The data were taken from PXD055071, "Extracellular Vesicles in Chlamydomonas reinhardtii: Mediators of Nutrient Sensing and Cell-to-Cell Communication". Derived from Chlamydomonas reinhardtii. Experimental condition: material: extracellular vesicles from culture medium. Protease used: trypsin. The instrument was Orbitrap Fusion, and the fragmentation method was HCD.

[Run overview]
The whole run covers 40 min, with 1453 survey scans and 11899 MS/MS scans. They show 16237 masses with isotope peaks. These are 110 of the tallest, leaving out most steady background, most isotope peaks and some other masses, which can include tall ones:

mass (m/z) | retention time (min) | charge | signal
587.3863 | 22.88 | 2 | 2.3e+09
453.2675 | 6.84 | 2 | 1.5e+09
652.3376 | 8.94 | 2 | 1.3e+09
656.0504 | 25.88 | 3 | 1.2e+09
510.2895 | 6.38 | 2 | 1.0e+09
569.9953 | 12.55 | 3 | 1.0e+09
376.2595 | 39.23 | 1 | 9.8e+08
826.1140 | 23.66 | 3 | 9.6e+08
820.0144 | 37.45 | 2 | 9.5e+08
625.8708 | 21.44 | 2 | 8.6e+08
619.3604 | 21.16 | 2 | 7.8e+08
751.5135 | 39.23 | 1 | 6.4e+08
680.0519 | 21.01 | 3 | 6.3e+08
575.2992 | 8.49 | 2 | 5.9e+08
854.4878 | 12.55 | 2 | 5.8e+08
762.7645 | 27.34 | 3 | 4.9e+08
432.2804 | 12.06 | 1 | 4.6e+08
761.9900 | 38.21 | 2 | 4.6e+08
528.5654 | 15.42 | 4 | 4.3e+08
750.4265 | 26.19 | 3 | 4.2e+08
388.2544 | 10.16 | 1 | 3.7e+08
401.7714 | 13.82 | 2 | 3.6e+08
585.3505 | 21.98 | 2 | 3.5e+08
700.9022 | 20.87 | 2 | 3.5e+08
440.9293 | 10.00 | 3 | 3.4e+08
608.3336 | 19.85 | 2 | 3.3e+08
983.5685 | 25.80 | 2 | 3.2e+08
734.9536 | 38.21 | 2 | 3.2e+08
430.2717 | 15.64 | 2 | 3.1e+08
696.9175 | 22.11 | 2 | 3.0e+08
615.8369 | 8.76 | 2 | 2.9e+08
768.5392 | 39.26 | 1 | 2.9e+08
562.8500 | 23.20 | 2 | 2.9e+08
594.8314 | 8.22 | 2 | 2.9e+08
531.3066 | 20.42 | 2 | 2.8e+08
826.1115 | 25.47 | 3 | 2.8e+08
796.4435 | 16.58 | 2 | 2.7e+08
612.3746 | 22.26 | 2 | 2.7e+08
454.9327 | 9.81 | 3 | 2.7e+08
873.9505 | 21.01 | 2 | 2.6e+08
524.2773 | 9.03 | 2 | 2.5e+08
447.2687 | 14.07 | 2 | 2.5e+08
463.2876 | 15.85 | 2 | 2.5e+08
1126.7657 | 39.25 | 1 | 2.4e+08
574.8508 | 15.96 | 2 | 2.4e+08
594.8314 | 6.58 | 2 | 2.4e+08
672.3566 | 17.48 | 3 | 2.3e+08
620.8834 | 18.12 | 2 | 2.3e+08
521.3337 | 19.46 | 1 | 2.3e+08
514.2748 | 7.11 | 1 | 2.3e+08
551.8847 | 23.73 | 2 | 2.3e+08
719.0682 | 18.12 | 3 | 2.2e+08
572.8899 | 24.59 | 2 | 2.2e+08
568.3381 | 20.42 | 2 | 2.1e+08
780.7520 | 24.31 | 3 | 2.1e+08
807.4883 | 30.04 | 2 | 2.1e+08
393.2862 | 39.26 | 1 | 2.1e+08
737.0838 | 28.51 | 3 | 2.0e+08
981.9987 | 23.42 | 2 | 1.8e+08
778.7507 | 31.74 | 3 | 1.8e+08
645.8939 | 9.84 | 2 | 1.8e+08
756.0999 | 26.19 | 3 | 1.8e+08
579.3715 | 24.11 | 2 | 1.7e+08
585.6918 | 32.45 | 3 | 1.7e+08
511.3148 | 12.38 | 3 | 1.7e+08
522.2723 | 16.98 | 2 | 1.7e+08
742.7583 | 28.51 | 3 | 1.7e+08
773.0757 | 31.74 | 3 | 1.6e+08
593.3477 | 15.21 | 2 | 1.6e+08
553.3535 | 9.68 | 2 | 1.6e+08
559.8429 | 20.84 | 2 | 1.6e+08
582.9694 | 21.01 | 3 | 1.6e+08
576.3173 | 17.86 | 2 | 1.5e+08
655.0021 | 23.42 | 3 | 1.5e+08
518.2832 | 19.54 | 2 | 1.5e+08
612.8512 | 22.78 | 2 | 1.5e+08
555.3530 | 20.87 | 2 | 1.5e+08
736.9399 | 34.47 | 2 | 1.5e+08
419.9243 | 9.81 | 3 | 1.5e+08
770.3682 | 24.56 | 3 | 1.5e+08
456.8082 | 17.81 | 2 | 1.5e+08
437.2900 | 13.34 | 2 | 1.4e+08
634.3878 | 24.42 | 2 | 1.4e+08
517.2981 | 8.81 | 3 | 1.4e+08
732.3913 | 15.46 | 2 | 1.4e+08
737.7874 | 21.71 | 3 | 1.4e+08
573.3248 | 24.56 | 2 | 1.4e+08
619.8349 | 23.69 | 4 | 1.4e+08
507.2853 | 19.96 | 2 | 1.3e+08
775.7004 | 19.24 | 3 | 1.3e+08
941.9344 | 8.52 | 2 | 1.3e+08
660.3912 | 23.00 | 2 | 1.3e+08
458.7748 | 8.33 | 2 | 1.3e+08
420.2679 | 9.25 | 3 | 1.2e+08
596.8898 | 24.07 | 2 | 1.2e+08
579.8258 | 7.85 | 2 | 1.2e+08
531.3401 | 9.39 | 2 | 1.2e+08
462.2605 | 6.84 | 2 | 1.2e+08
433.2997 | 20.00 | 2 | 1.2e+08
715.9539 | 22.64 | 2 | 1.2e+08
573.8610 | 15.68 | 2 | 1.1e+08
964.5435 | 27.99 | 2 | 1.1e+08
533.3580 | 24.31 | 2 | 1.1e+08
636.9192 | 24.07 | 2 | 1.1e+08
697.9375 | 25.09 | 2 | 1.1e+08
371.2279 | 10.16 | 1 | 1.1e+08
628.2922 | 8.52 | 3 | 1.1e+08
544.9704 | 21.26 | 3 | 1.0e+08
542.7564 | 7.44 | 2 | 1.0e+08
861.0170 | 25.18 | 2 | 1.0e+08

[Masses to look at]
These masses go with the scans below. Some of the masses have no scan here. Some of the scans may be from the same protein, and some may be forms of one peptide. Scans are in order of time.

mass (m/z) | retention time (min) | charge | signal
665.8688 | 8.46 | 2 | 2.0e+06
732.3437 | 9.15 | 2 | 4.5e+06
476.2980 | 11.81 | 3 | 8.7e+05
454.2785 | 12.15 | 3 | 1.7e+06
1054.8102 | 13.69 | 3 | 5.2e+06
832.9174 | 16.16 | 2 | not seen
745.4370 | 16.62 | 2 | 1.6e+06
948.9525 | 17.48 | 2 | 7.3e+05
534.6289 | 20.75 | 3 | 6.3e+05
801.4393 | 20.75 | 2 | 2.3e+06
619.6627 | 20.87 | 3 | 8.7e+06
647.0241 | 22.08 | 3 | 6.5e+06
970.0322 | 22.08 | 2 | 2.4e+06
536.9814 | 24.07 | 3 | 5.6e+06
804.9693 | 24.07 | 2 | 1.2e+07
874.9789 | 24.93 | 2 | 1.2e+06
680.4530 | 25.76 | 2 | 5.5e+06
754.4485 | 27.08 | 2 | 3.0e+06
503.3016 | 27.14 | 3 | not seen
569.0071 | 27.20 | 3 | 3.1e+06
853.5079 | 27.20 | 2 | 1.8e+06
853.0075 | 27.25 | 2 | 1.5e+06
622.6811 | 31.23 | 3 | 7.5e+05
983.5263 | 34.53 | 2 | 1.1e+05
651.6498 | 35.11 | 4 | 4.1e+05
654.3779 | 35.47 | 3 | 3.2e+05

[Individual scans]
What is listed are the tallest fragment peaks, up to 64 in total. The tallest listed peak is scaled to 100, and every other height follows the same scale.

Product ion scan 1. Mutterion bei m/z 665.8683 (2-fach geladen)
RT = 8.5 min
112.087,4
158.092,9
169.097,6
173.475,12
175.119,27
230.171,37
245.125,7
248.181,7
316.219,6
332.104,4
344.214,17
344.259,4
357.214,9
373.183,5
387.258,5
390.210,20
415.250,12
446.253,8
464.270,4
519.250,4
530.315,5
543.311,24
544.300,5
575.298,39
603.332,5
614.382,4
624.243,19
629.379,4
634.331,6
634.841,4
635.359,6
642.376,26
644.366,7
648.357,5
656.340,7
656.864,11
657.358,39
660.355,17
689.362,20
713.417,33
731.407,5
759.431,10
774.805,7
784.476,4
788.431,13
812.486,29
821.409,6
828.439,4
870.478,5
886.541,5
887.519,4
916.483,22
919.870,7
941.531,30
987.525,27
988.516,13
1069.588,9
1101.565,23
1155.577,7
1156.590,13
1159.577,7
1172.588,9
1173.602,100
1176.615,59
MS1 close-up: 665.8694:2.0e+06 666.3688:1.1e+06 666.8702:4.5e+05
Peak labels: 112.087 -> imm. R-NH3, 158.092 -> y1-NH3+, 175.119 -> y1+, 230.171 -> intact tag, 245.125 -> y2-NH3+, 316.219 -> a1+, 344.214 -> b1+, 373.183 -> y3-NH3+, 387.258 -> a2+, 390.210 -> y3+, 415.250 -> b2+, 519.250 -> y4+, 543.311 -> b3+, 614.382 -> a4+, 642.376 -> b4+, 656.864 -> precursor-H2O++, 657.358 -> precursor-NH3++, 689.362 -> y6+, 713.417 -> b5+, 788.431 -> y7+, 812.486 -> b6+, 916.483 -> y8+, 941.531 -> b7+, 987.525 -> y9+, 1069.588 -> b8+
Proposed peptide: [+229.1629]-NAQVAVEQSR
Confidence in the match: 0.99
Protein: F-ATPase gamma subunit (CHLRE_15g635850v5, A0A2K3CWG2)

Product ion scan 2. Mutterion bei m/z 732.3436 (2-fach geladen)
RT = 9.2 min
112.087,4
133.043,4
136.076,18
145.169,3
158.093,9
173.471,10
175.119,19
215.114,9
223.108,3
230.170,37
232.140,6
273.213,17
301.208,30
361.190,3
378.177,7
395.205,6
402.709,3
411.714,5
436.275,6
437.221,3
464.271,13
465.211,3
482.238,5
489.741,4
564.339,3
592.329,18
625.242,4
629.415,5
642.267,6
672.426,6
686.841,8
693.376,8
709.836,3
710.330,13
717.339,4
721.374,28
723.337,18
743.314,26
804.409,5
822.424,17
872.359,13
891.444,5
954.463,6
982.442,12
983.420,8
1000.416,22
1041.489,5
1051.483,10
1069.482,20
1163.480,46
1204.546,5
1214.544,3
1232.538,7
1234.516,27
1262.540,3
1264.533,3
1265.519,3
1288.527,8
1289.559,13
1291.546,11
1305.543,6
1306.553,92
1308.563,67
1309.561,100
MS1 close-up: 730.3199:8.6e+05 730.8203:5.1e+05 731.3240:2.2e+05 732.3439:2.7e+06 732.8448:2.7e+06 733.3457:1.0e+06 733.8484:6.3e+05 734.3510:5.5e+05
Peak labels: 112.087 -> imm. R-NH3, 133.043 -> imm. C(cam), 136.076 -> imm. Y, 158.093 -> y1-NH3+, 175.119 -> y1+, 215.114 -> y2-NH3+, 230.170 -> intact tag, 232.140 -> y2+, 273.213 -> a1+, 301.208 -> b1+, 378.177 -> y3-NH3+, 395.205 -> y3+, 436.275 -> a2+, 464.271 -> b2+, 465.211 -> y4-NH3+, 482.238 -> y4+, 564.339 -> a3+, 592.329 -> b3+, 625.242 -> y5-NH3+, 642.267 -> y5+, 693.376 -> a4+, 721.374 -> b4+, 723.337 -> precursor-H2O++, 743.314 -> y6+, 804.409 -> b5-H2O+, 822.424 -> b5+, 872.359 -> y7+, 954.463 -> a6+, 982.442 -> b6+, 1000.416 -> y8+, 1041.489 -> a7+, 1051.483 -> b7-H2O+, 1069.482 -> b7+, 1163.480 -> y9+, 1204.546 -> a8+, 1214.544 -> b8-H2O+, 1232.538 -> b8+, 1289.559 -> b9+
Proposed peptide: [+229.1629]-AYQETC[+57.0215]SYGR
Confidence in the match: 0.99
Protein: Peptidase M11 gametolysin domain-containing protein (CHLRE_17g718468v5, A0A2K3CQ46)

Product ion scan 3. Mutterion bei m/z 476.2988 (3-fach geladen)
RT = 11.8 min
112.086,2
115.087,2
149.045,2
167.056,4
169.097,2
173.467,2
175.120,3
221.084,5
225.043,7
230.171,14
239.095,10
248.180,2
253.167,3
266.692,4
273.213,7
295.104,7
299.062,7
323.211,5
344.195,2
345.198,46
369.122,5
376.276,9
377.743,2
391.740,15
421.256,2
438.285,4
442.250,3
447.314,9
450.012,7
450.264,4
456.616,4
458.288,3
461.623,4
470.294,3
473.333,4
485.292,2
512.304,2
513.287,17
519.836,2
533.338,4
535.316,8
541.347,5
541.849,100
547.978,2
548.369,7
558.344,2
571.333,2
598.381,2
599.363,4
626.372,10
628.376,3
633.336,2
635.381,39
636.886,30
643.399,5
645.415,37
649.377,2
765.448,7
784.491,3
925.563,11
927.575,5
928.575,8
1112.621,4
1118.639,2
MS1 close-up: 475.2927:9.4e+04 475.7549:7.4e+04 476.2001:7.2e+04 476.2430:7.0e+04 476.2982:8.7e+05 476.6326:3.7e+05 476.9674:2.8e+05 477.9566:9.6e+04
Peak labels: 112.086 -> imm. R-NH3, 169.097 -> int(PA), 230.171 -> intact tag, 323.211 -> y4++, 345.198 -> b1+, 376.276 -> y1+, 391.740 -> b5++, 438.285 -> int(PALR), 442.250 -> b2+, 447.314 -> y2+, 470.294 -> precursor-H2O+++, 485.292 -> a3+, 513.287 -> b3+, 533.338 -> y8-NH3++, 541.849 -> y8++, 598.381 -> a4+, 626.372 -> b4+, 645.415 -> y4+, 765.448 -> b5-NH3+, 784.491 -> y5-NH3+
Proposed peptide: [+229.1629]-DPALRPTAK[+229.1629]
Confidence in the match: 0.99
Protein: Protein kinase domain-containing protein (CHLRE_13g592000v5, A0A2K3D170)

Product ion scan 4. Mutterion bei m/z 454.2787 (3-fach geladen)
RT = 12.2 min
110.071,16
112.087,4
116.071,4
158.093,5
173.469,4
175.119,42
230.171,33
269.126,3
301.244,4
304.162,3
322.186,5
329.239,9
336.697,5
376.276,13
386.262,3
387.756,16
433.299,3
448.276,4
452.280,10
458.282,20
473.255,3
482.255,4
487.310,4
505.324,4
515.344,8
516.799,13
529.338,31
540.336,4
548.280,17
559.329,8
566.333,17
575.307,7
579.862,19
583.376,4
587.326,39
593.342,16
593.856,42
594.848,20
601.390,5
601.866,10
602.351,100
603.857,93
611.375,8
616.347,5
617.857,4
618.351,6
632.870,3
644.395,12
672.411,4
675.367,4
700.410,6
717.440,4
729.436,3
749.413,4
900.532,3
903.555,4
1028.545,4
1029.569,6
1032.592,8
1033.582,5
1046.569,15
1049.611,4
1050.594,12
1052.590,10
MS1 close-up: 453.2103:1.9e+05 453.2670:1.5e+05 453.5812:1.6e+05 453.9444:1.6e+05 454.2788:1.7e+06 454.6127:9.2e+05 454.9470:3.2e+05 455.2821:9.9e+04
Peak labels: 112.087 -> imm. R-NH3, 158.093 -> y1-NH3+, 175.119 -> y1+, 230.171 -> intact tag, 301.244 -> a1+, 304.162 -> y2+, 329.239 -> b1+, 387.756 -> y4++, 448.276 -> precursor-H2O+++, 452.280 -> y5++, 458.282 -> b2+, 516.799 -> y6++, 529.338 -> b5++, 559.329 -> a3+, 587.326 -> b3+, 593.856 -> b6++, 644.395 -> y3-NH3+, 672.411 -> a4+, 700.410 -> b4+, 729.436 -> int(EEIK[+229.1629]), 903.555 -> y5+, 1032.592 -> y6+
Proposed peptide: [+229.1629]-VEEIK[+229.1629]ER
Confidence in the match: 0.99
Protein: isoleucine--tRNA ligase (CHLRE_16g651750v5, A8J9F3)

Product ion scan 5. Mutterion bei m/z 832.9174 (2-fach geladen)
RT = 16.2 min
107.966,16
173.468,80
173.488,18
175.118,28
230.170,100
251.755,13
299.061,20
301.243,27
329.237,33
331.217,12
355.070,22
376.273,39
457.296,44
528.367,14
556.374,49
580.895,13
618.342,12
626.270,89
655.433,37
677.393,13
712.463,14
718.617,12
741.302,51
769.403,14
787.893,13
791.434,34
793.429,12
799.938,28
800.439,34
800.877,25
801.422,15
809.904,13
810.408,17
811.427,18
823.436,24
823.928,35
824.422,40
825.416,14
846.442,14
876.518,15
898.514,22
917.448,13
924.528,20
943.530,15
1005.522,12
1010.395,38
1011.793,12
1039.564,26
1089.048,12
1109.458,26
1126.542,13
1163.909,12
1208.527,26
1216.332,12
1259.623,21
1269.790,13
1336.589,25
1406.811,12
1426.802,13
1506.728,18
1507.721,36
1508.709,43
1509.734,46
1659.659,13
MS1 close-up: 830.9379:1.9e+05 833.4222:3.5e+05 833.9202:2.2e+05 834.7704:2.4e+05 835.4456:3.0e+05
Peak labels: 175.118 -> y1+, 230.170 -> intact tag, 301.243 -> a1+, 329.237 -> b1+, 457.296 -> b2+, 528.367 -> a3+, 556.374 -> b3+, 626.270 -> y5+, 655.433 -> b4+, 712.463 -> b5+, 741.302 -> y6+, 823.928 -> precursor-H2O++, 824.422 -> precursor-H2O++ M+1, 924.528 -> b7+, 1010.395 -> y9+, 1039.564 -> b8+, 1109.458 -> y10+, 1208.527 -> y11+, 1259.623 -> b10+, 1336.589 -> y12+
Proposed peptide: [+229.1629]-VQVVGPDDGYC[+57.0215]AR
Confidence in the match: 0.99
Protein: Translation initiation factor eIF2B subunit gamma (CHLRE_03g207825v5, A0A2K3DZS7)

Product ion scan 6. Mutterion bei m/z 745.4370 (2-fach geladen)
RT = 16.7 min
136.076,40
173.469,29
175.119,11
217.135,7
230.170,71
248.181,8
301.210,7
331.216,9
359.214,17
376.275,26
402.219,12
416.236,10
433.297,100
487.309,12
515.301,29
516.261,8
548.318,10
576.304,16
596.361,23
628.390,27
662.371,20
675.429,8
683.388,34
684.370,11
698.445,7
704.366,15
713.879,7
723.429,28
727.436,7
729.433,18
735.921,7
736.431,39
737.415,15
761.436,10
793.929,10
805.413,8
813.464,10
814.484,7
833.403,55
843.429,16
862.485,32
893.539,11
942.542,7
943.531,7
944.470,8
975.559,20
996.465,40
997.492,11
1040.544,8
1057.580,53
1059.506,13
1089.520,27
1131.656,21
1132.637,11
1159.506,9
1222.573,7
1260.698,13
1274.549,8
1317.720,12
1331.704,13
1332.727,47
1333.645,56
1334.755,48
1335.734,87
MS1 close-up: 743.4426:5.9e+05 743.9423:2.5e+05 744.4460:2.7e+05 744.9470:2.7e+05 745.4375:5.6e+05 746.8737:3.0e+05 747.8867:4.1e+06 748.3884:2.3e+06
Peak labels: 230.170 -> intact tag, 331.216 -> a1+, 359.214 -> b1+, 376.275 -> y1+, 416.236 -> b2+, 433.297 -> y2+, 487.309 -> a3+, 515.301 -> b3+, 548.318 -> y3+, 628.390 -> b4+, 662.371 -> y4+, 729.433 -> b5+, 736.431 -> precursor-H2O++, 761.436 -> y5+, 862.485 -> y6+, 942.542 -> b7+, 975.559 -> y7+, 1040.544 -> b8-NH3+, 1057.580 -> b8+, 1131.656 -> y9+
Proposed peptide: [+229.1629]-EGVITVNDGK[+229.1629]
Confidence in the match: 0.99
Protein: Mitochondrial chaperonin 60 (cpn60C, I2FKQ9)

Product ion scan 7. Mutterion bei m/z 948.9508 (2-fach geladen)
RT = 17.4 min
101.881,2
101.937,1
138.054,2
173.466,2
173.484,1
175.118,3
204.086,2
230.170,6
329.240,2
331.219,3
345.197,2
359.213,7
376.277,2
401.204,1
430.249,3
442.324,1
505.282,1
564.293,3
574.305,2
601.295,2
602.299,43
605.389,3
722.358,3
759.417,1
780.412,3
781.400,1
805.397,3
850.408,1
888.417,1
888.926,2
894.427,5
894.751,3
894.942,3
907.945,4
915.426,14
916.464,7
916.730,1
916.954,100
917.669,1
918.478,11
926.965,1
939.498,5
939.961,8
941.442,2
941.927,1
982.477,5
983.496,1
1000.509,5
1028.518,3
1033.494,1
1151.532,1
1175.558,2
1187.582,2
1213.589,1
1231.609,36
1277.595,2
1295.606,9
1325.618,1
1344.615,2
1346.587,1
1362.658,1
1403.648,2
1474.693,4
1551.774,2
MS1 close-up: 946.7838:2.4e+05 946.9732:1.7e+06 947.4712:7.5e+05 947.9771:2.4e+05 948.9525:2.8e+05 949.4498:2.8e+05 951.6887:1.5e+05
Peak labels: 175.118 -> y1+, 230.170 -> intact tag, 331.219 -> a1+, 359.213 -> b1+, 430.249 -> b2+, 564.293 -> y6+, 574.305 -> a4+, 602.299 -> b4+, 722.358 -> y8+, 805.397 -> y9-CH4SO+, 915.426 -> b7+, 916.954 -> precursor-CH4SO++, 918.478 -> y10-CH4SO+, 982.477 -> y10+, 1000.509 -> a8+, 1028.518 -> b8+, 1175.558 -> b9+, 1231.609 -> y13-CH4SO+, 1277.595 -> y13-H2O+, 1295.606 -> y13+, 1403.648 -> y15-CH4SO+, 1474.693 -> y16-CH4SO+
Proposed peptide: [+229.1629]-EAGDPTDIM[+15.9949]GTFGGAGR
Confidence in the match: 0.99
Protein: Peptidase M11 gametolysin domain-containing protein (CHLRE_17g718468v5, A0A2K3CQ46)

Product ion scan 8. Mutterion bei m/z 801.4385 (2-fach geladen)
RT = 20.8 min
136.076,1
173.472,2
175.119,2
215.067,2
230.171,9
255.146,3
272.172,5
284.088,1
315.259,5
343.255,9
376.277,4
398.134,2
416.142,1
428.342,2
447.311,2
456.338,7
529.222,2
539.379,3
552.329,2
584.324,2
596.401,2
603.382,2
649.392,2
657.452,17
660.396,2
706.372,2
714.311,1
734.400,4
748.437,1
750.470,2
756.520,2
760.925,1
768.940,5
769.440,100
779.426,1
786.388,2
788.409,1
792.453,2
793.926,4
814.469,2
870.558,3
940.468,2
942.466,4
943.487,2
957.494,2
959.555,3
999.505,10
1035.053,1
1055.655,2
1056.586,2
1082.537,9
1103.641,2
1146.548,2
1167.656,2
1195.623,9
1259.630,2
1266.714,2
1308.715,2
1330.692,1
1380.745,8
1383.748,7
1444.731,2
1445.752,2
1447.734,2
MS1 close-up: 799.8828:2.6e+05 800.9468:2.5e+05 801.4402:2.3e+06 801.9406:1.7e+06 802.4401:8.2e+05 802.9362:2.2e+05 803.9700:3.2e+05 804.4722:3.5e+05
Peak labels: 136.076 -> imm. Y, 175.119 -> y1+, 230.171 -> intact tag, 255.146 -> y2-NH3+, 272.172 -> y2+, 315.259 -> a1+, 343.255 -> b1+, 428.342 -> a2+, 456.338 -> b2+, 539.379 -> b3-CH4SO+, 596.401 -> b4-CH4SO+, 603.382 -> b3+, 660.396 -> b4+, 750.470 -> b6-CH4SO+, 769.440 -> precursor-CH4SO++, 788.409 -> y7+, 814.469 -> b6+, 942.466 -> y9+, 999.505 -> y10+, 1082.537 -> y11-CH4SO+, 1103.641 -> b10-CH4SO+, 1146.548 -> y11+, 1167.656 -> b10+, 1195.623 -> y12-CH4SO+, 1259.630 -> y12+, 1266.714 -> b11-CH4SO+, 1330.692 -> b11+
Proposed peptide: [+229.1629]-LLM[+15.9949]GPGPANAYPR
Confidence in the match: 0.99
Protein: alanine--glyoxylate transaminase (CHLRE_06g294650v5, A8JFJ2)

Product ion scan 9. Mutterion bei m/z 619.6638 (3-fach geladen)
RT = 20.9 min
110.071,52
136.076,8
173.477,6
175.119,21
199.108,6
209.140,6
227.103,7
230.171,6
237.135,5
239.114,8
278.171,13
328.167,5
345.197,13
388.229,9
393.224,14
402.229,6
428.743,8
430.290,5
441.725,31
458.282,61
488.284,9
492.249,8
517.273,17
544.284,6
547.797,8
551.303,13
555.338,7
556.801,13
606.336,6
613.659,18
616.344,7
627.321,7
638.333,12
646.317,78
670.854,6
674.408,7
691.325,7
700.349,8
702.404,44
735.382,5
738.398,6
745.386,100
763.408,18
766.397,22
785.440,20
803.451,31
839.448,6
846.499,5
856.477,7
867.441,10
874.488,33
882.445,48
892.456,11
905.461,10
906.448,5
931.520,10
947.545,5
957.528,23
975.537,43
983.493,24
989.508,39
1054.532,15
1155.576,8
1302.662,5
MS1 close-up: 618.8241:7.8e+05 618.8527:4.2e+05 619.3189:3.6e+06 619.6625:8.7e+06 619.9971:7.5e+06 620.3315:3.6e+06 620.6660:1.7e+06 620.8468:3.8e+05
Peak labels: 110.071 -> imm. H, 175.119 -> y1+, 209.140 -> int(HV-CO), 230.171 -> intact tag, 237.135 -> int(HV), 239.114 -> int(TH), 345.197 -> b1+, 388.229 -> y3+, 430.290 -> a2+, 441.725 -> y7++, 458.282 -> b2+, 492.249 -> y8++, 517.273 -> y4+, 547.797 -> b8-H2O++, 555.338 -> b3+, 556.801 -> b8++, 606.336 -> b9++, 613.659 -> precursor-H2O+++, 646.317 -> y5+, 670.854 -> b10++, 674.408 -> a4+, 700.349 -> y12++, 702.404 -> b4+, 735.382 -> b11++, 745.386 -> y6+, 785.440 -> b5-H2O+, 803.451 -> b5+, 846.499 -> a6+, 856.477 -> b6-H2O+, 874.488 -> b6+, 882.445 -> y7+, 947.545 -> a7+, 957.528 -> b7-H2O+, 975.537 -> b7+, 983.493 -> y8+, 1054.532 -> y9+, 1155.576 -> y10+
Proposed peptide: [+229.1629]-DLPFTATHVEENVR
Confidence in the match: 0.99
Protein: Phosphoglycerate mutase (CHLRE_06g293150v5, A0A2K3DQE1)

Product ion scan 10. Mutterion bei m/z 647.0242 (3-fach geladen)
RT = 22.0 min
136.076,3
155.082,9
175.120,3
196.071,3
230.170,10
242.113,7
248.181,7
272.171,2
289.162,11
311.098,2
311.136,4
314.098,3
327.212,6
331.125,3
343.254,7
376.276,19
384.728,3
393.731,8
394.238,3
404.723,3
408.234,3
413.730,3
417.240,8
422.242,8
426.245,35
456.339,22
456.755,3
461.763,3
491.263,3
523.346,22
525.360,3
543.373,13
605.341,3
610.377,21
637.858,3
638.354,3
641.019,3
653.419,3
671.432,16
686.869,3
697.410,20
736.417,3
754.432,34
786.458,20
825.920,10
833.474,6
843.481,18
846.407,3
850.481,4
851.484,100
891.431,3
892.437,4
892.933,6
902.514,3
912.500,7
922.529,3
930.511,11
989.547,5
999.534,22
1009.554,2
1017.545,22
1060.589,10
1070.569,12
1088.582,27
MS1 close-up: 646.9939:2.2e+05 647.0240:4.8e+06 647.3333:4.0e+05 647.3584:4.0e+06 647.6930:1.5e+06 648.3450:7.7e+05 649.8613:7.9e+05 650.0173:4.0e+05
Peak labels: 155.082 -> int(PG), 230.170 -> intact tag, 242.113 -> int(PGS), 331.125 -> int(SQD), 343.254 -> b1+, 376.276 -> y1+, 417.240 -> y6-H2O++, 426.245 -> y6++, 456.339 -> b2+, 461.763 -> y7++, 523.346 -> y2+, 525.360 -> b3-H2O+, 543.373 -> b3+, 610.377 -> y3+, 641.019 -> precursor-H2O+++, 653.419 -> b4-H2O+, 671.432 -> b4+, 697.410 -> y4+, 736.417 -> y5-H2O+, 754.432 -> y5+, 786.458 -> b5+, 833.474 -> y6-H2O+, 843.481 -> b6+, 851.484 -> y6+, 902.514 -> a7+, 912.500 -> b7-H2O+, 922.529 -> y7+, 930.511 -> b7+, 989.547 -> a8+, 999.534 -> b8-H2O+, 1009.554 -> y8+, 1017.545 -> b8+, 1060.589 -> a9+, 1070.569 -> b9-H2O+, 1088.582 -> b9+
Proposed peptide: [+229.1629]-LLSQDGSSAPGSSFK[+229.1629]
Confidence in the match: 0.99
Protein: Peptidase M11 gametolysin domain-containing protein (CHLRE_17g718468v5, A0A2K3CQ46)

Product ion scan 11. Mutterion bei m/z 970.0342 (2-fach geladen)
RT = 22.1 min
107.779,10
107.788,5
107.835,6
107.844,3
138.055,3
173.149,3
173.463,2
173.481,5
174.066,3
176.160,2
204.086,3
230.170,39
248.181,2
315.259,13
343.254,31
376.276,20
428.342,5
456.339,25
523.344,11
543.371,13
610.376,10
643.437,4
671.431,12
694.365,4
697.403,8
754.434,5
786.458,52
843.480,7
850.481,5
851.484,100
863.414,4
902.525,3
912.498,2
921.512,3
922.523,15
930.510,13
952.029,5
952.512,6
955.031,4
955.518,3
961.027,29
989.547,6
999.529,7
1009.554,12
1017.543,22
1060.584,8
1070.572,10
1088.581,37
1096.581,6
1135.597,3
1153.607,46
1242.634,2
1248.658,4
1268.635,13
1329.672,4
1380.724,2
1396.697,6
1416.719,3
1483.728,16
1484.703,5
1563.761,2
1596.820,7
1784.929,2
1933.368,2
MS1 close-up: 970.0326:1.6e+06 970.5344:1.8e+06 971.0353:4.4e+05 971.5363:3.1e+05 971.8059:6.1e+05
The same neutral mass as scan 10, in a different charge state and at about the same time. Recurring here: scan 10's y1+, y2+, y3+, y4+, y5+, y6+, y7+ and y8+.
Peak labels: 230.170 -> intact tag, 315.259 -> a1+, 343.254 -> b1+, 376.276 -> y1+, 428.342 -> a2+, 456.339 -> b2+, 523.344 -> y2+, 543.371 -> b3+, 610.376 -> y3+, 643.437 -> a4+, 671.431 -> b4+, 697.403 -> y4+, 754.434 -> y5+, 786.458 -> b5+, 843.480 -> b6+, 851.484 -> y6+, 912.498 -> b7-H2O+, 922.523 -> y7+, 930.510 -> b7+, 961.027 -> precursor-H2O++, 989.547 -> a8+, 999.529 -> b8-H2O+, 1009.554 -> y8+, 1017.543 -> b8+, 1060.584 -> a9+, 1070.572 -> b9-H2O+, 1088.581 -> b9+, 1096.581 -> y9+, 1135.597 -> y10-H2O+, 1153.607 -> y10+, 1268.635 -> y11+, 1396.697 -> y12+, 1416.719 -> b13+, 1483.728 -> y13+, 1596.820 -> y14+
Proposed peptide: [+229.1629]-LLSQDGSSAPGSSFK[+229.1629]
Confidence in the match: 0.99
Protein: Peptidase M11 gametolysin domain-containing protein (CHLRE_17g718468v5, A0A2K3CQ46)

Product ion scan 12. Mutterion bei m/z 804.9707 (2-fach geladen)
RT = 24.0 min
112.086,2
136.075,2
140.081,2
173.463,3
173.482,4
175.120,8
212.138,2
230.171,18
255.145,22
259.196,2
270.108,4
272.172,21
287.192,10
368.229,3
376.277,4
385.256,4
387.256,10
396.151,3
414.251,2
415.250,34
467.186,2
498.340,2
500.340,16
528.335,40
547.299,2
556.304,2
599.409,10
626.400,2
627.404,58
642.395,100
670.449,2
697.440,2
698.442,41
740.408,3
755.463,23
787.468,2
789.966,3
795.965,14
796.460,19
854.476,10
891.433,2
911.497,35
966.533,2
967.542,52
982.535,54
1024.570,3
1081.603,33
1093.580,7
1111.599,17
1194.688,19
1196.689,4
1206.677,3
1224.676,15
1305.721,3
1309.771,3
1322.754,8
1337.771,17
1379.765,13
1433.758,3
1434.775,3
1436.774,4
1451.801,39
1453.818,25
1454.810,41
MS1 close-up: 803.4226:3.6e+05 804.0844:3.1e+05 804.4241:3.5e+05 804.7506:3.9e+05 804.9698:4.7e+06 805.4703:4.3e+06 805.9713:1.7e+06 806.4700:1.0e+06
Peak labels: 112.086 -> imm. R-NH3, 175.120 -> y1+, 230.171 -> intact tag, 255.145 -> y2-NH3+, 259.196 -> a1+, 270.108 -> int(GPD), 272.172 -> y2+, 287.192 -> b1+, 368.229 -> y3-NH3+, 385.256 -> y3+, 387.256 -> a2+, 415.250 -> b2+, 498.340 -> y4+, 500.340 -> a3+, 528.335 -> b3+, 599.409 -> a4+, 627.404 -> b4+, 642.395 -> y6+, 670.449 -> a5+, 698.442 -> b5+, 755.463 -> b6+, 795.965 -> precursor-H2O++, 796.460 -> precursor-NH3++, 854.476 -> y8+, 911.497 -> y9+, 967.542 -> b8+, 982.535 -> y10+, 1024.570 -> b9+, 1081.603 -> y11+, 1093.580 -> b10-H2O+, 1111.599 -> b10+, 1194.688 -> y12+, 1196.689 -> a11+, 1206.677 -> b11-H2O+, 1224.676 -> b11+, 1305.721 -> y13-NH3+, 1309.771 -> a12+, 1322.754 -> y13+, 1337.771 -> b12+
Proposed peptide: [+229.1629]-GQLVAGPDGSLLPR
Confidence in the match: 0.99
Protein: Ferroxidase-like protein (FOX1, Q8LL91)

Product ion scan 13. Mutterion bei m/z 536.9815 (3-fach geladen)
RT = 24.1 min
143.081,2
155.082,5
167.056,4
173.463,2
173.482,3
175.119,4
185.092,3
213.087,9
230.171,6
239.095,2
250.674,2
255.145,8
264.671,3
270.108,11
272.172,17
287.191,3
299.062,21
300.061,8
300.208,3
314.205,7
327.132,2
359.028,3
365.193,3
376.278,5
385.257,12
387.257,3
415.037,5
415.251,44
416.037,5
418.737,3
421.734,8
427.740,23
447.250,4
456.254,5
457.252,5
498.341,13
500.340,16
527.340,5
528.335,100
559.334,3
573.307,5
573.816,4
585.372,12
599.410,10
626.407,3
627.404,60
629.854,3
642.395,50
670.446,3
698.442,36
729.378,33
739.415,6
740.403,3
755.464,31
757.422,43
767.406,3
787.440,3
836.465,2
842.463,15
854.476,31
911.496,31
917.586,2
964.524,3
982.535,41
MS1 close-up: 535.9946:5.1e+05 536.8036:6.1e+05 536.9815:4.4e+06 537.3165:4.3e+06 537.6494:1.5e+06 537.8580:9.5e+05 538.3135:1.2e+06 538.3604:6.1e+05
The same neutral mass as scan 12, at another charge and at about the same time. Recurring here: scan 12's y1+, y2+, y3+, y4+, y6+, y8+, y9+ and y10+.
Peak labels: 155.082 -> int(GP), 175.119 -> y1+, 185.092 -> int(PD-CO), 213.087 -> int(PD), 230.171 -> intact tag, 255.145 -> y2-NH3+, 270.108 -> int(GPD), 272.172 -> y2+, 287.191 -> b1+, 327.132 -> int(GPDG), 385.257 -> y3+, 387.257 -> a2+, 415.251 -> b2+, 418.737 -> y8-H2O++, 427.740 -> y8++, 447.250 -> y9-H2O++, 456.254 -> y9++, 498.341 -> y4+, 500.340 -> a3+, 528.335 -> b3+, 585.372 -> y5+, 599.410 -> a4+, 627.404 -> b4+, 642.395 -> y6+, 670.446 -> a5+, 698.442 -> b5+, 739.415 -> y7-H2O+, 755.464 -> b6+, 757.422 -> y7+, 836.465 -> y8-H2O+, 854.476 -> y8+, 911.496 -> y9+, 964.524 -> y10-H2O+, 982.535 -> y10+
Proposed peptide: [+229.1629]-GQLVAGPDGSLLPR
Confidence in the match: 0.99
Protein: Ferroxidase-like protein (FOX1, Q8LL91)

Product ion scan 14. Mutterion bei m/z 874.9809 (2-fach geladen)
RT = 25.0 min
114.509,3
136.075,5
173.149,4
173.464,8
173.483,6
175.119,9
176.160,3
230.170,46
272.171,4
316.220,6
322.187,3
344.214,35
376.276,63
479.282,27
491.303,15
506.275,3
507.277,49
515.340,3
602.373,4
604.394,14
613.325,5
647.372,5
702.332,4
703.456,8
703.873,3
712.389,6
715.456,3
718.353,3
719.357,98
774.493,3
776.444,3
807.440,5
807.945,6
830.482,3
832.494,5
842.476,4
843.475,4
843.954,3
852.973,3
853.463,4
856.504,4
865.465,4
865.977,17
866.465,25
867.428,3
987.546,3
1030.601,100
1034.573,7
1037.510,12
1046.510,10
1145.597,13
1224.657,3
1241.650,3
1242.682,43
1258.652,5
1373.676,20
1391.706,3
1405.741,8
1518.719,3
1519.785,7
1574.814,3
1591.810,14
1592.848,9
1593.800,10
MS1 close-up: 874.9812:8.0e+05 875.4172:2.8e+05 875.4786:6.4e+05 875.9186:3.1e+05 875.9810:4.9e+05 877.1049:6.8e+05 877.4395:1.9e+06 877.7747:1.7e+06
Peak labels: 136.075 -> imm. Y, 230.170 -> intact tag, 316.220 -> a1+, 344.214 -> b1+, 376.276 -> y1+, 479.282 -> a2+, 491.303 -> y2+, 507.277 -> b2+, 604.394 -> y3+, 613.325 -> y9-NH3++, 702.332 -> b4-NH3+, 703.456 -> y4+, 719.357 -> b4+, 832.494 -> y5+, 865.977 -> precursor-H2O++, 866.465 -> precursor-NH3++, 1030.601 -> y7+, 1046.510 -> b7+, 1242.682 -> y9+, 1258.652 -> b9+, 1373.676 -> b10+, 1405.741 -> y10+
Proposed peptide: [+229.1629]-NYPDPTEVLDK[+229.1629]
Confidence in the match: 0.99
Protein: isoleucine--tRNA ligase (CHLRE_16g651750v5, A8J9F3)

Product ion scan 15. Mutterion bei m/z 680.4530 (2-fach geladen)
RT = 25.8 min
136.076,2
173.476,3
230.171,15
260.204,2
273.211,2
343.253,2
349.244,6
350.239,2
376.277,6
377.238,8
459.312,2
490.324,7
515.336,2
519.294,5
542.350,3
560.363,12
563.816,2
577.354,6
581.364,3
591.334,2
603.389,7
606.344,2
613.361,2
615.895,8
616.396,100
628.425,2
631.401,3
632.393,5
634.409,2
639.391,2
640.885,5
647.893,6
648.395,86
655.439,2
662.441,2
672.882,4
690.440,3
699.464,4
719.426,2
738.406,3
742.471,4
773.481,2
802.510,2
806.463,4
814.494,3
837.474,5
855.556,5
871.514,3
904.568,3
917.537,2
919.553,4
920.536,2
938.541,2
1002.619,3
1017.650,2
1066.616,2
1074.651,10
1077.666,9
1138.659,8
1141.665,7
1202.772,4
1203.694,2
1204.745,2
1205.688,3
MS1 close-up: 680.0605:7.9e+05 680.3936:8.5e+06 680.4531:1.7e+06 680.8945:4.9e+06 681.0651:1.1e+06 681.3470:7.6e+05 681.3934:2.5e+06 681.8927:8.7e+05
Peak labels: 230.171 -> intact tag, 343.253 -> b1+, 376.277 -> y1+, 904.568 -> y6+, 1017.650 -> y7+
Proposed peptide: [+229.1629]-LITVNTIK[+229.1629]
Confidence in the match: 0.65
Other possibilities: [+229.1629]-LLMQRLK[+229.1629] (confidence 0.20)
The fragments do not clearly separate these candidates.
Protein: alanine--glyoxylate transaminase (CHLRE_06g294650v5, A8JFJ2), if the peptide is right

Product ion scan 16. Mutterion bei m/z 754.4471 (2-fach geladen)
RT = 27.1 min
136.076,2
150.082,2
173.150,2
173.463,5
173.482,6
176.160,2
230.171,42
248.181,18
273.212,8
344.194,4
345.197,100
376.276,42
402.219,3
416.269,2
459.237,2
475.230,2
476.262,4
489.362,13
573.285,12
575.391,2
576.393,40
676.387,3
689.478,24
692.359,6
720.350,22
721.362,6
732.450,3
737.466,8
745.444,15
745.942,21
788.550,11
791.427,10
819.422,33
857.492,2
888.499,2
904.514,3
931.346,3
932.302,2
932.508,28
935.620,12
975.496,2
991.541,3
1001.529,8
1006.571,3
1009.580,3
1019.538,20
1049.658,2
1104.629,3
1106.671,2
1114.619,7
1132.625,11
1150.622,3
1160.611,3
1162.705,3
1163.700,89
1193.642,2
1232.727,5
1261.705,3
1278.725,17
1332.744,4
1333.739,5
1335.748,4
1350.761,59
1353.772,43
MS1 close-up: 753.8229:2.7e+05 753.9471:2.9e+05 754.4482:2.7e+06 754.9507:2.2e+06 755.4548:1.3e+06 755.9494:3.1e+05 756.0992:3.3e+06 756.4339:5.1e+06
Peak labels: 230.171 -> intact tag, 345.197 -> b1+, 376.276 -> y1+, 402.219 -> b2+, 459.237 -> b3+, 489.362 -> y2+, 573.285 -> b4+, 576.393 -> y3+, 689.478 -> y4+, 692.359 -> a5+, 720.350 -> b5+, 745.444 -> precursor-H2O++, 745.942 -> precursor-NH3++, 788.550 -> y5+, 791.427 -> a6+, 819.422 -> b6+, 904.514 -> a7+, 932.508 -> b7+, 935.620 -> y6+, 991.541 -> a8+, 1001.529 -> b8-H2O+, 1019.538 -> b8+, 1049.658 -> y7+, 1104.629 -> a9+, 1106.671 -> y8+, 1114.619 -> b9-H2O+, 1132.625 -> b9+, 1163.700 -> y9+
Proposed peptide: [+229.1629]-N[+0.9840]GGNFVISIK[+229.1629]
Confidence in the match: 0.99
Protein: rRNA 2'-O-methyltransferase fibrillarin (CHLRE_02g077300v5, A8IA86)

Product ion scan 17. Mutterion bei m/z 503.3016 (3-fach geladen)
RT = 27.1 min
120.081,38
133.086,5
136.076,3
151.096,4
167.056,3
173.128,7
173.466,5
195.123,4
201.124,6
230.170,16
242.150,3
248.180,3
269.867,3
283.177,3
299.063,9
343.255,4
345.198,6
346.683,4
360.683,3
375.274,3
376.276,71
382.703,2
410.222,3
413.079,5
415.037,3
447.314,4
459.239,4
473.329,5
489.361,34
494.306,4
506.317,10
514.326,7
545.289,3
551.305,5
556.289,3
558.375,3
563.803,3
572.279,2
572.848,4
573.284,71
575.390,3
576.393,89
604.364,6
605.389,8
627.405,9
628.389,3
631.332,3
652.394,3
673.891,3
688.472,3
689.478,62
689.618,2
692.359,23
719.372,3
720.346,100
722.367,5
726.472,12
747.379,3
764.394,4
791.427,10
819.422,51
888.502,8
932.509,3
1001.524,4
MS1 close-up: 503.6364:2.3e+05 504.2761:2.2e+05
The same neutral mass as scan 16, at another charge and at about the same time. Recurring here: scan 16's b4+, b5+, b6+, b7+, y1+, y2+, y3+ and y4+.
Peak labels: 120.081 -> imm. F, 173.128 -> int(IS-CO), 201.124 -> int(IS), 230.170 -> intact tag, 345.198 -> b1+, 376.276 -> y1+, 459.239 -> b3+, 489.361 -> y2+, 545.289 -> a4+, 573.284 -> b4+, 576.393 -> y3+, 689.478 -> y4+, 692.359 -> a5+, 720.346 -> b5+, 791.427 -> a6+, 819.422 -> b6+, 932.509 -> b7+, 1001.524 -> b8-H2O+
Proposed peptide: [+229.1629]-N[+0.9840]GGNFVISIK[+229.1629]
Confidence in the match: 0.99
Protein: rRNA 2'-O-methyltransferase fibrillarin (CHLRE_02g077300v5, A8IA86)

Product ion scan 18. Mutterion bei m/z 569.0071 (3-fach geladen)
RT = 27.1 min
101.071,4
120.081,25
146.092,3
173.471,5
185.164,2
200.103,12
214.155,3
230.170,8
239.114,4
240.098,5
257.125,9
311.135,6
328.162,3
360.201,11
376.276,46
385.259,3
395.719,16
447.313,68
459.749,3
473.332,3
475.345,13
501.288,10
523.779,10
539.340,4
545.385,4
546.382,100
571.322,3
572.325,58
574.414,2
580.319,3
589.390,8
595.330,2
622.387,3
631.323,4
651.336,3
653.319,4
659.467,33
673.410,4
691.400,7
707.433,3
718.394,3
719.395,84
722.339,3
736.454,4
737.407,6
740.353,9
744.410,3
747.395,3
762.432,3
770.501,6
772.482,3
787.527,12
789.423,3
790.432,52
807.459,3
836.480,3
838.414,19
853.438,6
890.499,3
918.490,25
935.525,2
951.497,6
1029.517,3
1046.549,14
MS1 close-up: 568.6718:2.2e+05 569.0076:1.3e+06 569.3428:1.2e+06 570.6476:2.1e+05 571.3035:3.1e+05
Peak labels: 101.071 -> imm. Q, 120.081 -> imm. F, 200.103 -> int(AQ), 230.170 -> intact tag, 257.125 -> int(QQ), 328.162 -> int(AQQ), 376.276 -> y1+, 447.313 -> y2+, 501.288 -> b3+, 546.382 -> y3+, 572.325 -> b4+, 659.467 -> y4+, 691.400 -> a5+, 719.395 -> b5+, 762.432 -> a6+, 770.501 -> y5-NH3+, 787.527 -> y5+, 790.432 -> b6+, 890.499 -> a7+, 918.490 -> b7+, 1029.517 -> b8-NH3+, 1046.549 -> b8+
Proposed peptide: [+229.1629]-AAEAFAQQIVAK[+229.1629]
Confidence in the match: 0.99
Protein: Peptidase M11 gametolysin domain-containing protein (CHLRE_17g718468v5, A0A2K3CQ46)

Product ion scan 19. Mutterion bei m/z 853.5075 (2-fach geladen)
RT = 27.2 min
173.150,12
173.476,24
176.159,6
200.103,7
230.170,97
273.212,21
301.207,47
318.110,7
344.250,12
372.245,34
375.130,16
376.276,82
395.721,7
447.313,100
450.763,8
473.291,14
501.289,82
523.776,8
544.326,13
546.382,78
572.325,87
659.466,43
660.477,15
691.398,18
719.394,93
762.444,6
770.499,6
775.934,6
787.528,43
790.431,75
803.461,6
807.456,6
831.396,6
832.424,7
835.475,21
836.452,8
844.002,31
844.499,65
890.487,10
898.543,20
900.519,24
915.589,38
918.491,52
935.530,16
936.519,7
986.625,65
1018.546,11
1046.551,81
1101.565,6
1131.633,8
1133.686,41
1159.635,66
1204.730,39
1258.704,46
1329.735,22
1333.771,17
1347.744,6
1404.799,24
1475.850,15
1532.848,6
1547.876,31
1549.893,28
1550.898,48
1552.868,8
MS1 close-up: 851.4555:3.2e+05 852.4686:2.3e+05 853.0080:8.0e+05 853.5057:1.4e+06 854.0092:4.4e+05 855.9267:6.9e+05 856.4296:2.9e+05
Peak labels: 200.103 -> int(AQ), 230.170 -> intact tag, 273.212 -> a1+, 301.207 -> b1+, 344.250 -> a2+, 372.245 -> b2+, 376.276 -> y1+, 447.313 -> y2+, 473.291 -> a3+, 501.289 -> b3+, 544.326 -> a4+, 546.382 -> y3+, 572.325 -> b4+, 659.466 -> y4+, 691.398 -> a5+, 719.394 -> b5+, 770.499 -> y5-NH3+, 787.528 -> y5+, 790.431 -> b6+, 844.002 -> precursor-H2O++, 844.499 -> precursor-NH3++, 915.589 -> y6+, 918.491 -> b7+, 986.625 -> y7+, 1046.551 -> b8+, 1131.633 -> a9+, 1133.686 -> y8+, 1159.635 -> b9+, 1204.730 -> y9+, 1258.704 -> b10+, 1329.735 -> b11+, 1333.771 -> y10+, 1404.799 -> y11+
Proposed peptide: [+229.1629]-AAEAFAQQIVAK[+229.1629] isolated at M+1
Confidence in the match: 0.99
Protein: Peptidase M11 gametolysin domain-containing protein (CHLRE_17g718468v5, A0A2K3CQ46)

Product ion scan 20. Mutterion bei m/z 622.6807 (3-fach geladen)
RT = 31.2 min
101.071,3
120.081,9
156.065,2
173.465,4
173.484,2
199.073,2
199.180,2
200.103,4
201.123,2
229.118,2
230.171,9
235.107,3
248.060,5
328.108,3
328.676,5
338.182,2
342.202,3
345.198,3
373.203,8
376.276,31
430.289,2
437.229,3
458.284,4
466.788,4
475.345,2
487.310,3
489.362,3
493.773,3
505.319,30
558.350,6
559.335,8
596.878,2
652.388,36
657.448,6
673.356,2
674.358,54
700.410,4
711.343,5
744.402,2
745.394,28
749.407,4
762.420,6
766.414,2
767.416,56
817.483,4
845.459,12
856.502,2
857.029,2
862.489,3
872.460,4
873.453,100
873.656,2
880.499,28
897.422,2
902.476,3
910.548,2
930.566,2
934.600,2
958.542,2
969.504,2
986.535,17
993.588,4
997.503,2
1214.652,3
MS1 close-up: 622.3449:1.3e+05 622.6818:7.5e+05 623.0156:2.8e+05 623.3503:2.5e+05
Peak labels: 101.071 -> imm. Q, 120.081 -> imm. F, 200.103 -> int(AQ), 201.123 -> int(LD-CO), 229.118 -> int(LD), 230.171 -> intact tag, 342.202 -> int(ILD), 345.198 -> b1+, 376.276 -> y1+, 430.289 -> a2+, 458.284 -> b2+, 487.310 -> y2-H2O+, 505.319 -> y2+, 559.335 -> b3+, 652.388 -> y3+, 674.358 -> b4+, 745.394 -> b5+, 749.407 -> y4-H2O+, 767.416 -> y4+, 845.459 -> a6+, 862.489 -> y5-H2O+, 873.453 -> b6+, 880.499 -> y5+, 958.542 -> a7+, 969.504 -> b7-NH3+, 986.535 -> b7+, 993.588 -> y6+, 1214.652 -> b9+
Proposed peptide: [+229.1629]-DLTDAQILDFEK[+229.1629]
Confidence in the match: 0.99
Protein: isoleucine--tRNA ligase (CHLRE_16g651750v5, A8J9F3)

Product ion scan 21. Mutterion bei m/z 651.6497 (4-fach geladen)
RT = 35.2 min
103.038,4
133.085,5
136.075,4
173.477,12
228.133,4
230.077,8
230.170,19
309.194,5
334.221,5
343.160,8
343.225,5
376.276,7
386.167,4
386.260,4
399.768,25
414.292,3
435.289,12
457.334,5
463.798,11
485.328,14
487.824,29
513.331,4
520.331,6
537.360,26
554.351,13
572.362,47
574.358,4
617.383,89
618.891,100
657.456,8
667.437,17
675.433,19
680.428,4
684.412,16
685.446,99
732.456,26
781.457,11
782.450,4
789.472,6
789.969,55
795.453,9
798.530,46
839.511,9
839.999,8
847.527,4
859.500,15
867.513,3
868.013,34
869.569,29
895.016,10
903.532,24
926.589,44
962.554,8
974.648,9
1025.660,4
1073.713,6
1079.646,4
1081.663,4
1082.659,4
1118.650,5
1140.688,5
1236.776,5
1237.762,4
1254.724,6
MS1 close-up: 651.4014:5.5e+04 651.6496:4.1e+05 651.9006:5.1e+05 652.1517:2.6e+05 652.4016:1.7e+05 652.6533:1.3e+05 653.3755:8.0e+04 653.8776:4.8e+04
Peak labels: 136.075 -> imm. Y, 228.133 -> int(NI), 230.077 -> int(DN), 230.170 -> intact tag, 309.194 -> y4++, 343.160 -> int(DNI), 376.276 -> y1+, 386.167 -> int(GVDN), 414.292 -> b2+, 457.334 -> a3+, 485.328 -> b3+, 487.824 -> y5++, 520.331 -> y3+, 537.360 -> y6++, 554.351 -> b4-H2O+, 572.362 -> b4+, 617.383 -> y4+, 618.891 -> y7++, 667.437 -> b5-H2O+, 675.433 -> y8++, 685.446 -> b5+, 732.456 -> y9++, 781.457 -> y10-NH3++, 789.969 -> y10++, 798.530 -> b6+, 839.511 -> y11++, 859.500 -> y12-NH3++, 868.013 -> y12++, 869.569 -> b7+, 895.016 -> y13-NH3++, 903.532 -> y13++, 926.589 -> b8+, 974.648 -> y5+, 1025.660 -> b9+, 1073.713 -> y6+, 1140.688 -> b10+, 1236.776 -> y7+, 1254.724 -> b11+
Proposed peptide: [+229.1629]-LAASILAGVDNIYVK[+229.1629]PGSK[+229.1629]
Confidence in the match: 0.99
Protein: rRNA 2'-O-methyltransferase fibrillarin (CHLRE_02g077300v5, A8IA86)

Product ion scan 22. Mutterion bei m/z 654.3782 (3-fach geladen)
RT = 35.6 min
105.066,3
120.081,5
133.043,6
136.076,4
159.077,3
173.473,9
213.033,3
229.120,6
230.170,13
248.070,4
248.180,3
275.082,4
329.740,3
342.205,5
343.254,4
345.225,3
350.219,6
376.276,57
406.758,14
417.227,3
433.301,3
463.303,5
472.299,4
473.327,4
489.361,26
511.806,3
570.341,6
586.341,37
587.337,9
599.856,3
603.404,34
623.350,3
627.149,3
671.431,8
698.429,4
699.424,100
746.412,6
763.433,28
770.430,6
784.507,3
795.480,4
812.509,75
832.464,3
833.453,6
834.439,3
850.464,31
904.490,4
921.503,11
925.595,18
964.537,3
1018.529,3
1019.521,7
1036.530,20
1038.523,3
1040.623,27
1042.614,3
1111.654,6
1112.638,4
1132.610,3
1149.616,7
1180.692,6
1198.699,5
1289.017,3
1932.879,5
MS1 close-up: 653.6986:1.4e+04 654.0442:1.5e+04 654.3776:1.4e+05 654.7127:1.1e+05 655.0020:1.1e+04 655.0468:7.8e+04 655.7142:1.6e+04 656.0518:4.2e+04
Peak labels: 133.043 -> imm. C(cam), 159.077 -> int(AS), 229.120 -> int(LD), 230.170 -> intact tag, 248.070 -> int(SC[+57.0215]), 275.082 -> int(C[+57.0215]N), 342.205 -> int(LLD), 343.254 -> b1+, 376.276 -> y1+, 417.227 -> y5-NH3++, 472.299 -> b2+, 489.361 -> y2+, 586.341 -> b3+, 603.404 -> y3+, 671.431 -> a4+, 699.424 -> b4+, 746.412 -> y4-NH3+, 763.433 -> y4+, 795.480 -> b5-NH3+, 812.509 -> b5+, 832.464 -> y5-H2O+, 850.464 -> y5+, 921.503 -> y6+, 925.595 -> b6+, 1018.529 -> y7-H2O+, 1036.530 -> y7+, 1040.623 -> b7+, 1111.654 -> b8+, 1149.616 -> y8+, 1180.692 -> b9-H2O+, 1198.699 -> b9+
Proposed peptide: [+229.1629]-LENLLLDASC[+57.0215]NLK[+229.1629]
Confidence in the match: 0.99
Protein: Protein kinase domain-containing protein (CHLRE_13g592000v5, A0A2K3D170)

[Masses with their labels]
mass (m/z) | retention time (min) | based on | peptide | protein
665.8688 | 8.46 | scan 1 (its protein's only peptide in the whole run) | [+229.1629]-NAQVAVEQSR | F-ATPase gamma subunit (A0A2K3CWG2) (rests on one peptide)
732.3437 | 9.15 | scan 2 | [+229.1629]-AYQETC[+57.0215]SYGR | Peptidase M11 gametolysin domain-containing protein (A0A2K3CQ46)
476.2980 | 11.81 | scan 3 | [+229.1629]-DPALRPTAK[+229.1629] | Protein kinase domain-containing protein (A0A2K3D170)
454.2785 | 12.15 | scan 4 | [+229.1629]-VEEIK[+229.1629]ER | isoleucine--tRNA ligase (A8J9F3)
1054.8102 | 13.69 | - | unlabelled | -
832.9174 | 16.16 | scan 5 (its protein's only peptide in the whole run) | [+229.1629]-VQVVGPDDGYC[+57.0215]AR | Translation initiation factor eIF2B subunit gamma (A0A2K3DZS7) (rests on one peptide)
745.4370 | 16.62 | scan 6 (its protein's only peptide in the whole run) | [+229.1629]-EGVITVNDGK[+229.1629] | cpn60C (rests on one peptide)
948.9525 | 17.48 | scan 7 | [+229.1629]-EAGDPTDIM[+15.9949]GTFGGAGR | Peptidase M11 gametolysin domain-containing protein (A0A2K3CQ46)
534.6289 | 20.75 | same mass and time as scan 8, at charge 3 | [+229.1629]-LLM[+15.9949]GPGPANAYPR | alanine--glyoxylate transaminase (A8JFJ2)
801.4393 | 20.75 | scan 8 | [+229.1629]-LLM[+15.9949]GPGPANAYPR | alanine--glyoxylate transaminase (A8JFJ2)
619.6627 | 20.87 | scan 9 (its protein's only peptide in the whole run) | [+229.1629]-DLPFTATHVEENVR | Phosphoglycerate mutase (A0A2K3DQE1) (rests on one peptide)
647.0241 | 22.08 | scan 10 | [+229.1629]-LLSQDGSSAPGSSFK[+229.1629] | Peptidase M11 gametolysin domain-containing protein (A0A2K3CQ46)
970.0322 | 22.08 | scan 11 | [+229.1629]-LLSQDGSSAPGSSFK[+229.1629] | Peptidase M11 gametolysin domain-containing protein (A0A2K3CQ46)
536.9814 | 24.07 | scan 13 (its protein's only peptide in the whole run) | [+229.1629]-GQLVAGPDGSLLPR | FOX1 (rests on one peptide)
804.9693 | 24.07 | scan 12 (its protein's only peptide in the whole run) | [+229.1629]-GQLVAGPDGSLLPR | FOX1 (rests on one peptide)
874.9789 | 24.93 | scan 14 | [+229.1629]-NYPDPTEVLDK[+229.1629] | isoleucine--tRNA ligase (A8J9F3)
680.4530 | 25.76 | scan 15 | [+229.1629]-LITVNTIK[+229.1629] (uncertain) | alanine--glyoxylate transaminase (A8JFJ2), if the peptide is right
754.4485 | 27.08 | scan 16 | [+229.1629]-N[+0.9840]GGNFVISIK[+229.1629] | rRNA 2'-O-methyltransferase fibrillarin (A8IA86)
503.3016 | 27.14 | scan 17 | [+229.1629]-N[+0.9840]GGNFVISIK[+229.1629] | rRNA 2'-O-methyltransferase fibrillarin (A8IA86)
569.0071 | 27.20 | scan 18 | [+229.1629]-AAEAFAQQIVAK[+229.1629] | Peptidase M11 gametolysin domain-containing protein (A0A2K3CQ46)
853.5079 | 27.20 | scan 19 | [+229.1629]-AAEAFAQQIVAK[+229.1629] isolated at M+1 | Peptidase M11 gametolysin domain-containing protein (A0A2K3CQ46)
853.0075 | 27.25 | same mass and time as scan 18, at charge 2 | [+229.1629]-AAEAFAQQIVAK[+229.1629] | Peptidase M11 gametolysin domain-containing protein (A0A2K3CQ46)
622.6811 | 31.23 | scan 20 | [+229.1629]-DLTDAQILDFEK[+229.1629] | isoleucine--tRNA ligase (A8J9F3)
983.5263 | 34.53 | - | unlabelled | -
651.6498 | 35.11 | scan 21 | [+229.1629]-LAASILAGVDNIYVK[+229.1629]PGSK[+229.1629] | rRNA 2'-O-methyltransferase fibrillarin (A8IA86)
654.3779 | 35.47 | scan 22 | [+229.1629]-LENLLLDASC[+57.0215]NLK[+229.1629] | Protein kinase domain-containing protein (A0A2K3D170)

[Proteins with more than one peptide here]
- Scans 2, 7, 10, 11, 18 and 19: 4 peptides of Peptidase M11 gametolysin domain-containing protein (CHLRE_17g718468v5, A0A2K3CQ46). These scans cover residues 200-224, 293-304 and 394-410 of its 636 residues.
- Scans 3 and 22: 2 peptides of Protein kinase domain-containing protein (CHLRE_13g592000v5, A0A2K3D170). These scans cover residues 1174-1186 and 1295-1303 of its 1394 residues.
- Scans 4, 14 and 20: 3 peptides of isoleucine--tRNA ligase (CHLRE_16g651750v5, A8J9F3). These scans cover residues 442-448, 631-641 and 938-949 of its 1177 residues.
- Scans 16, 17 and 21: 2 peptides of rRNA 2'-O-methyltransferase fibrillarin (CHLRE_02g077300v5, A8IA86). These scans cover residues 138-156 and 250-259 of its 315 residues.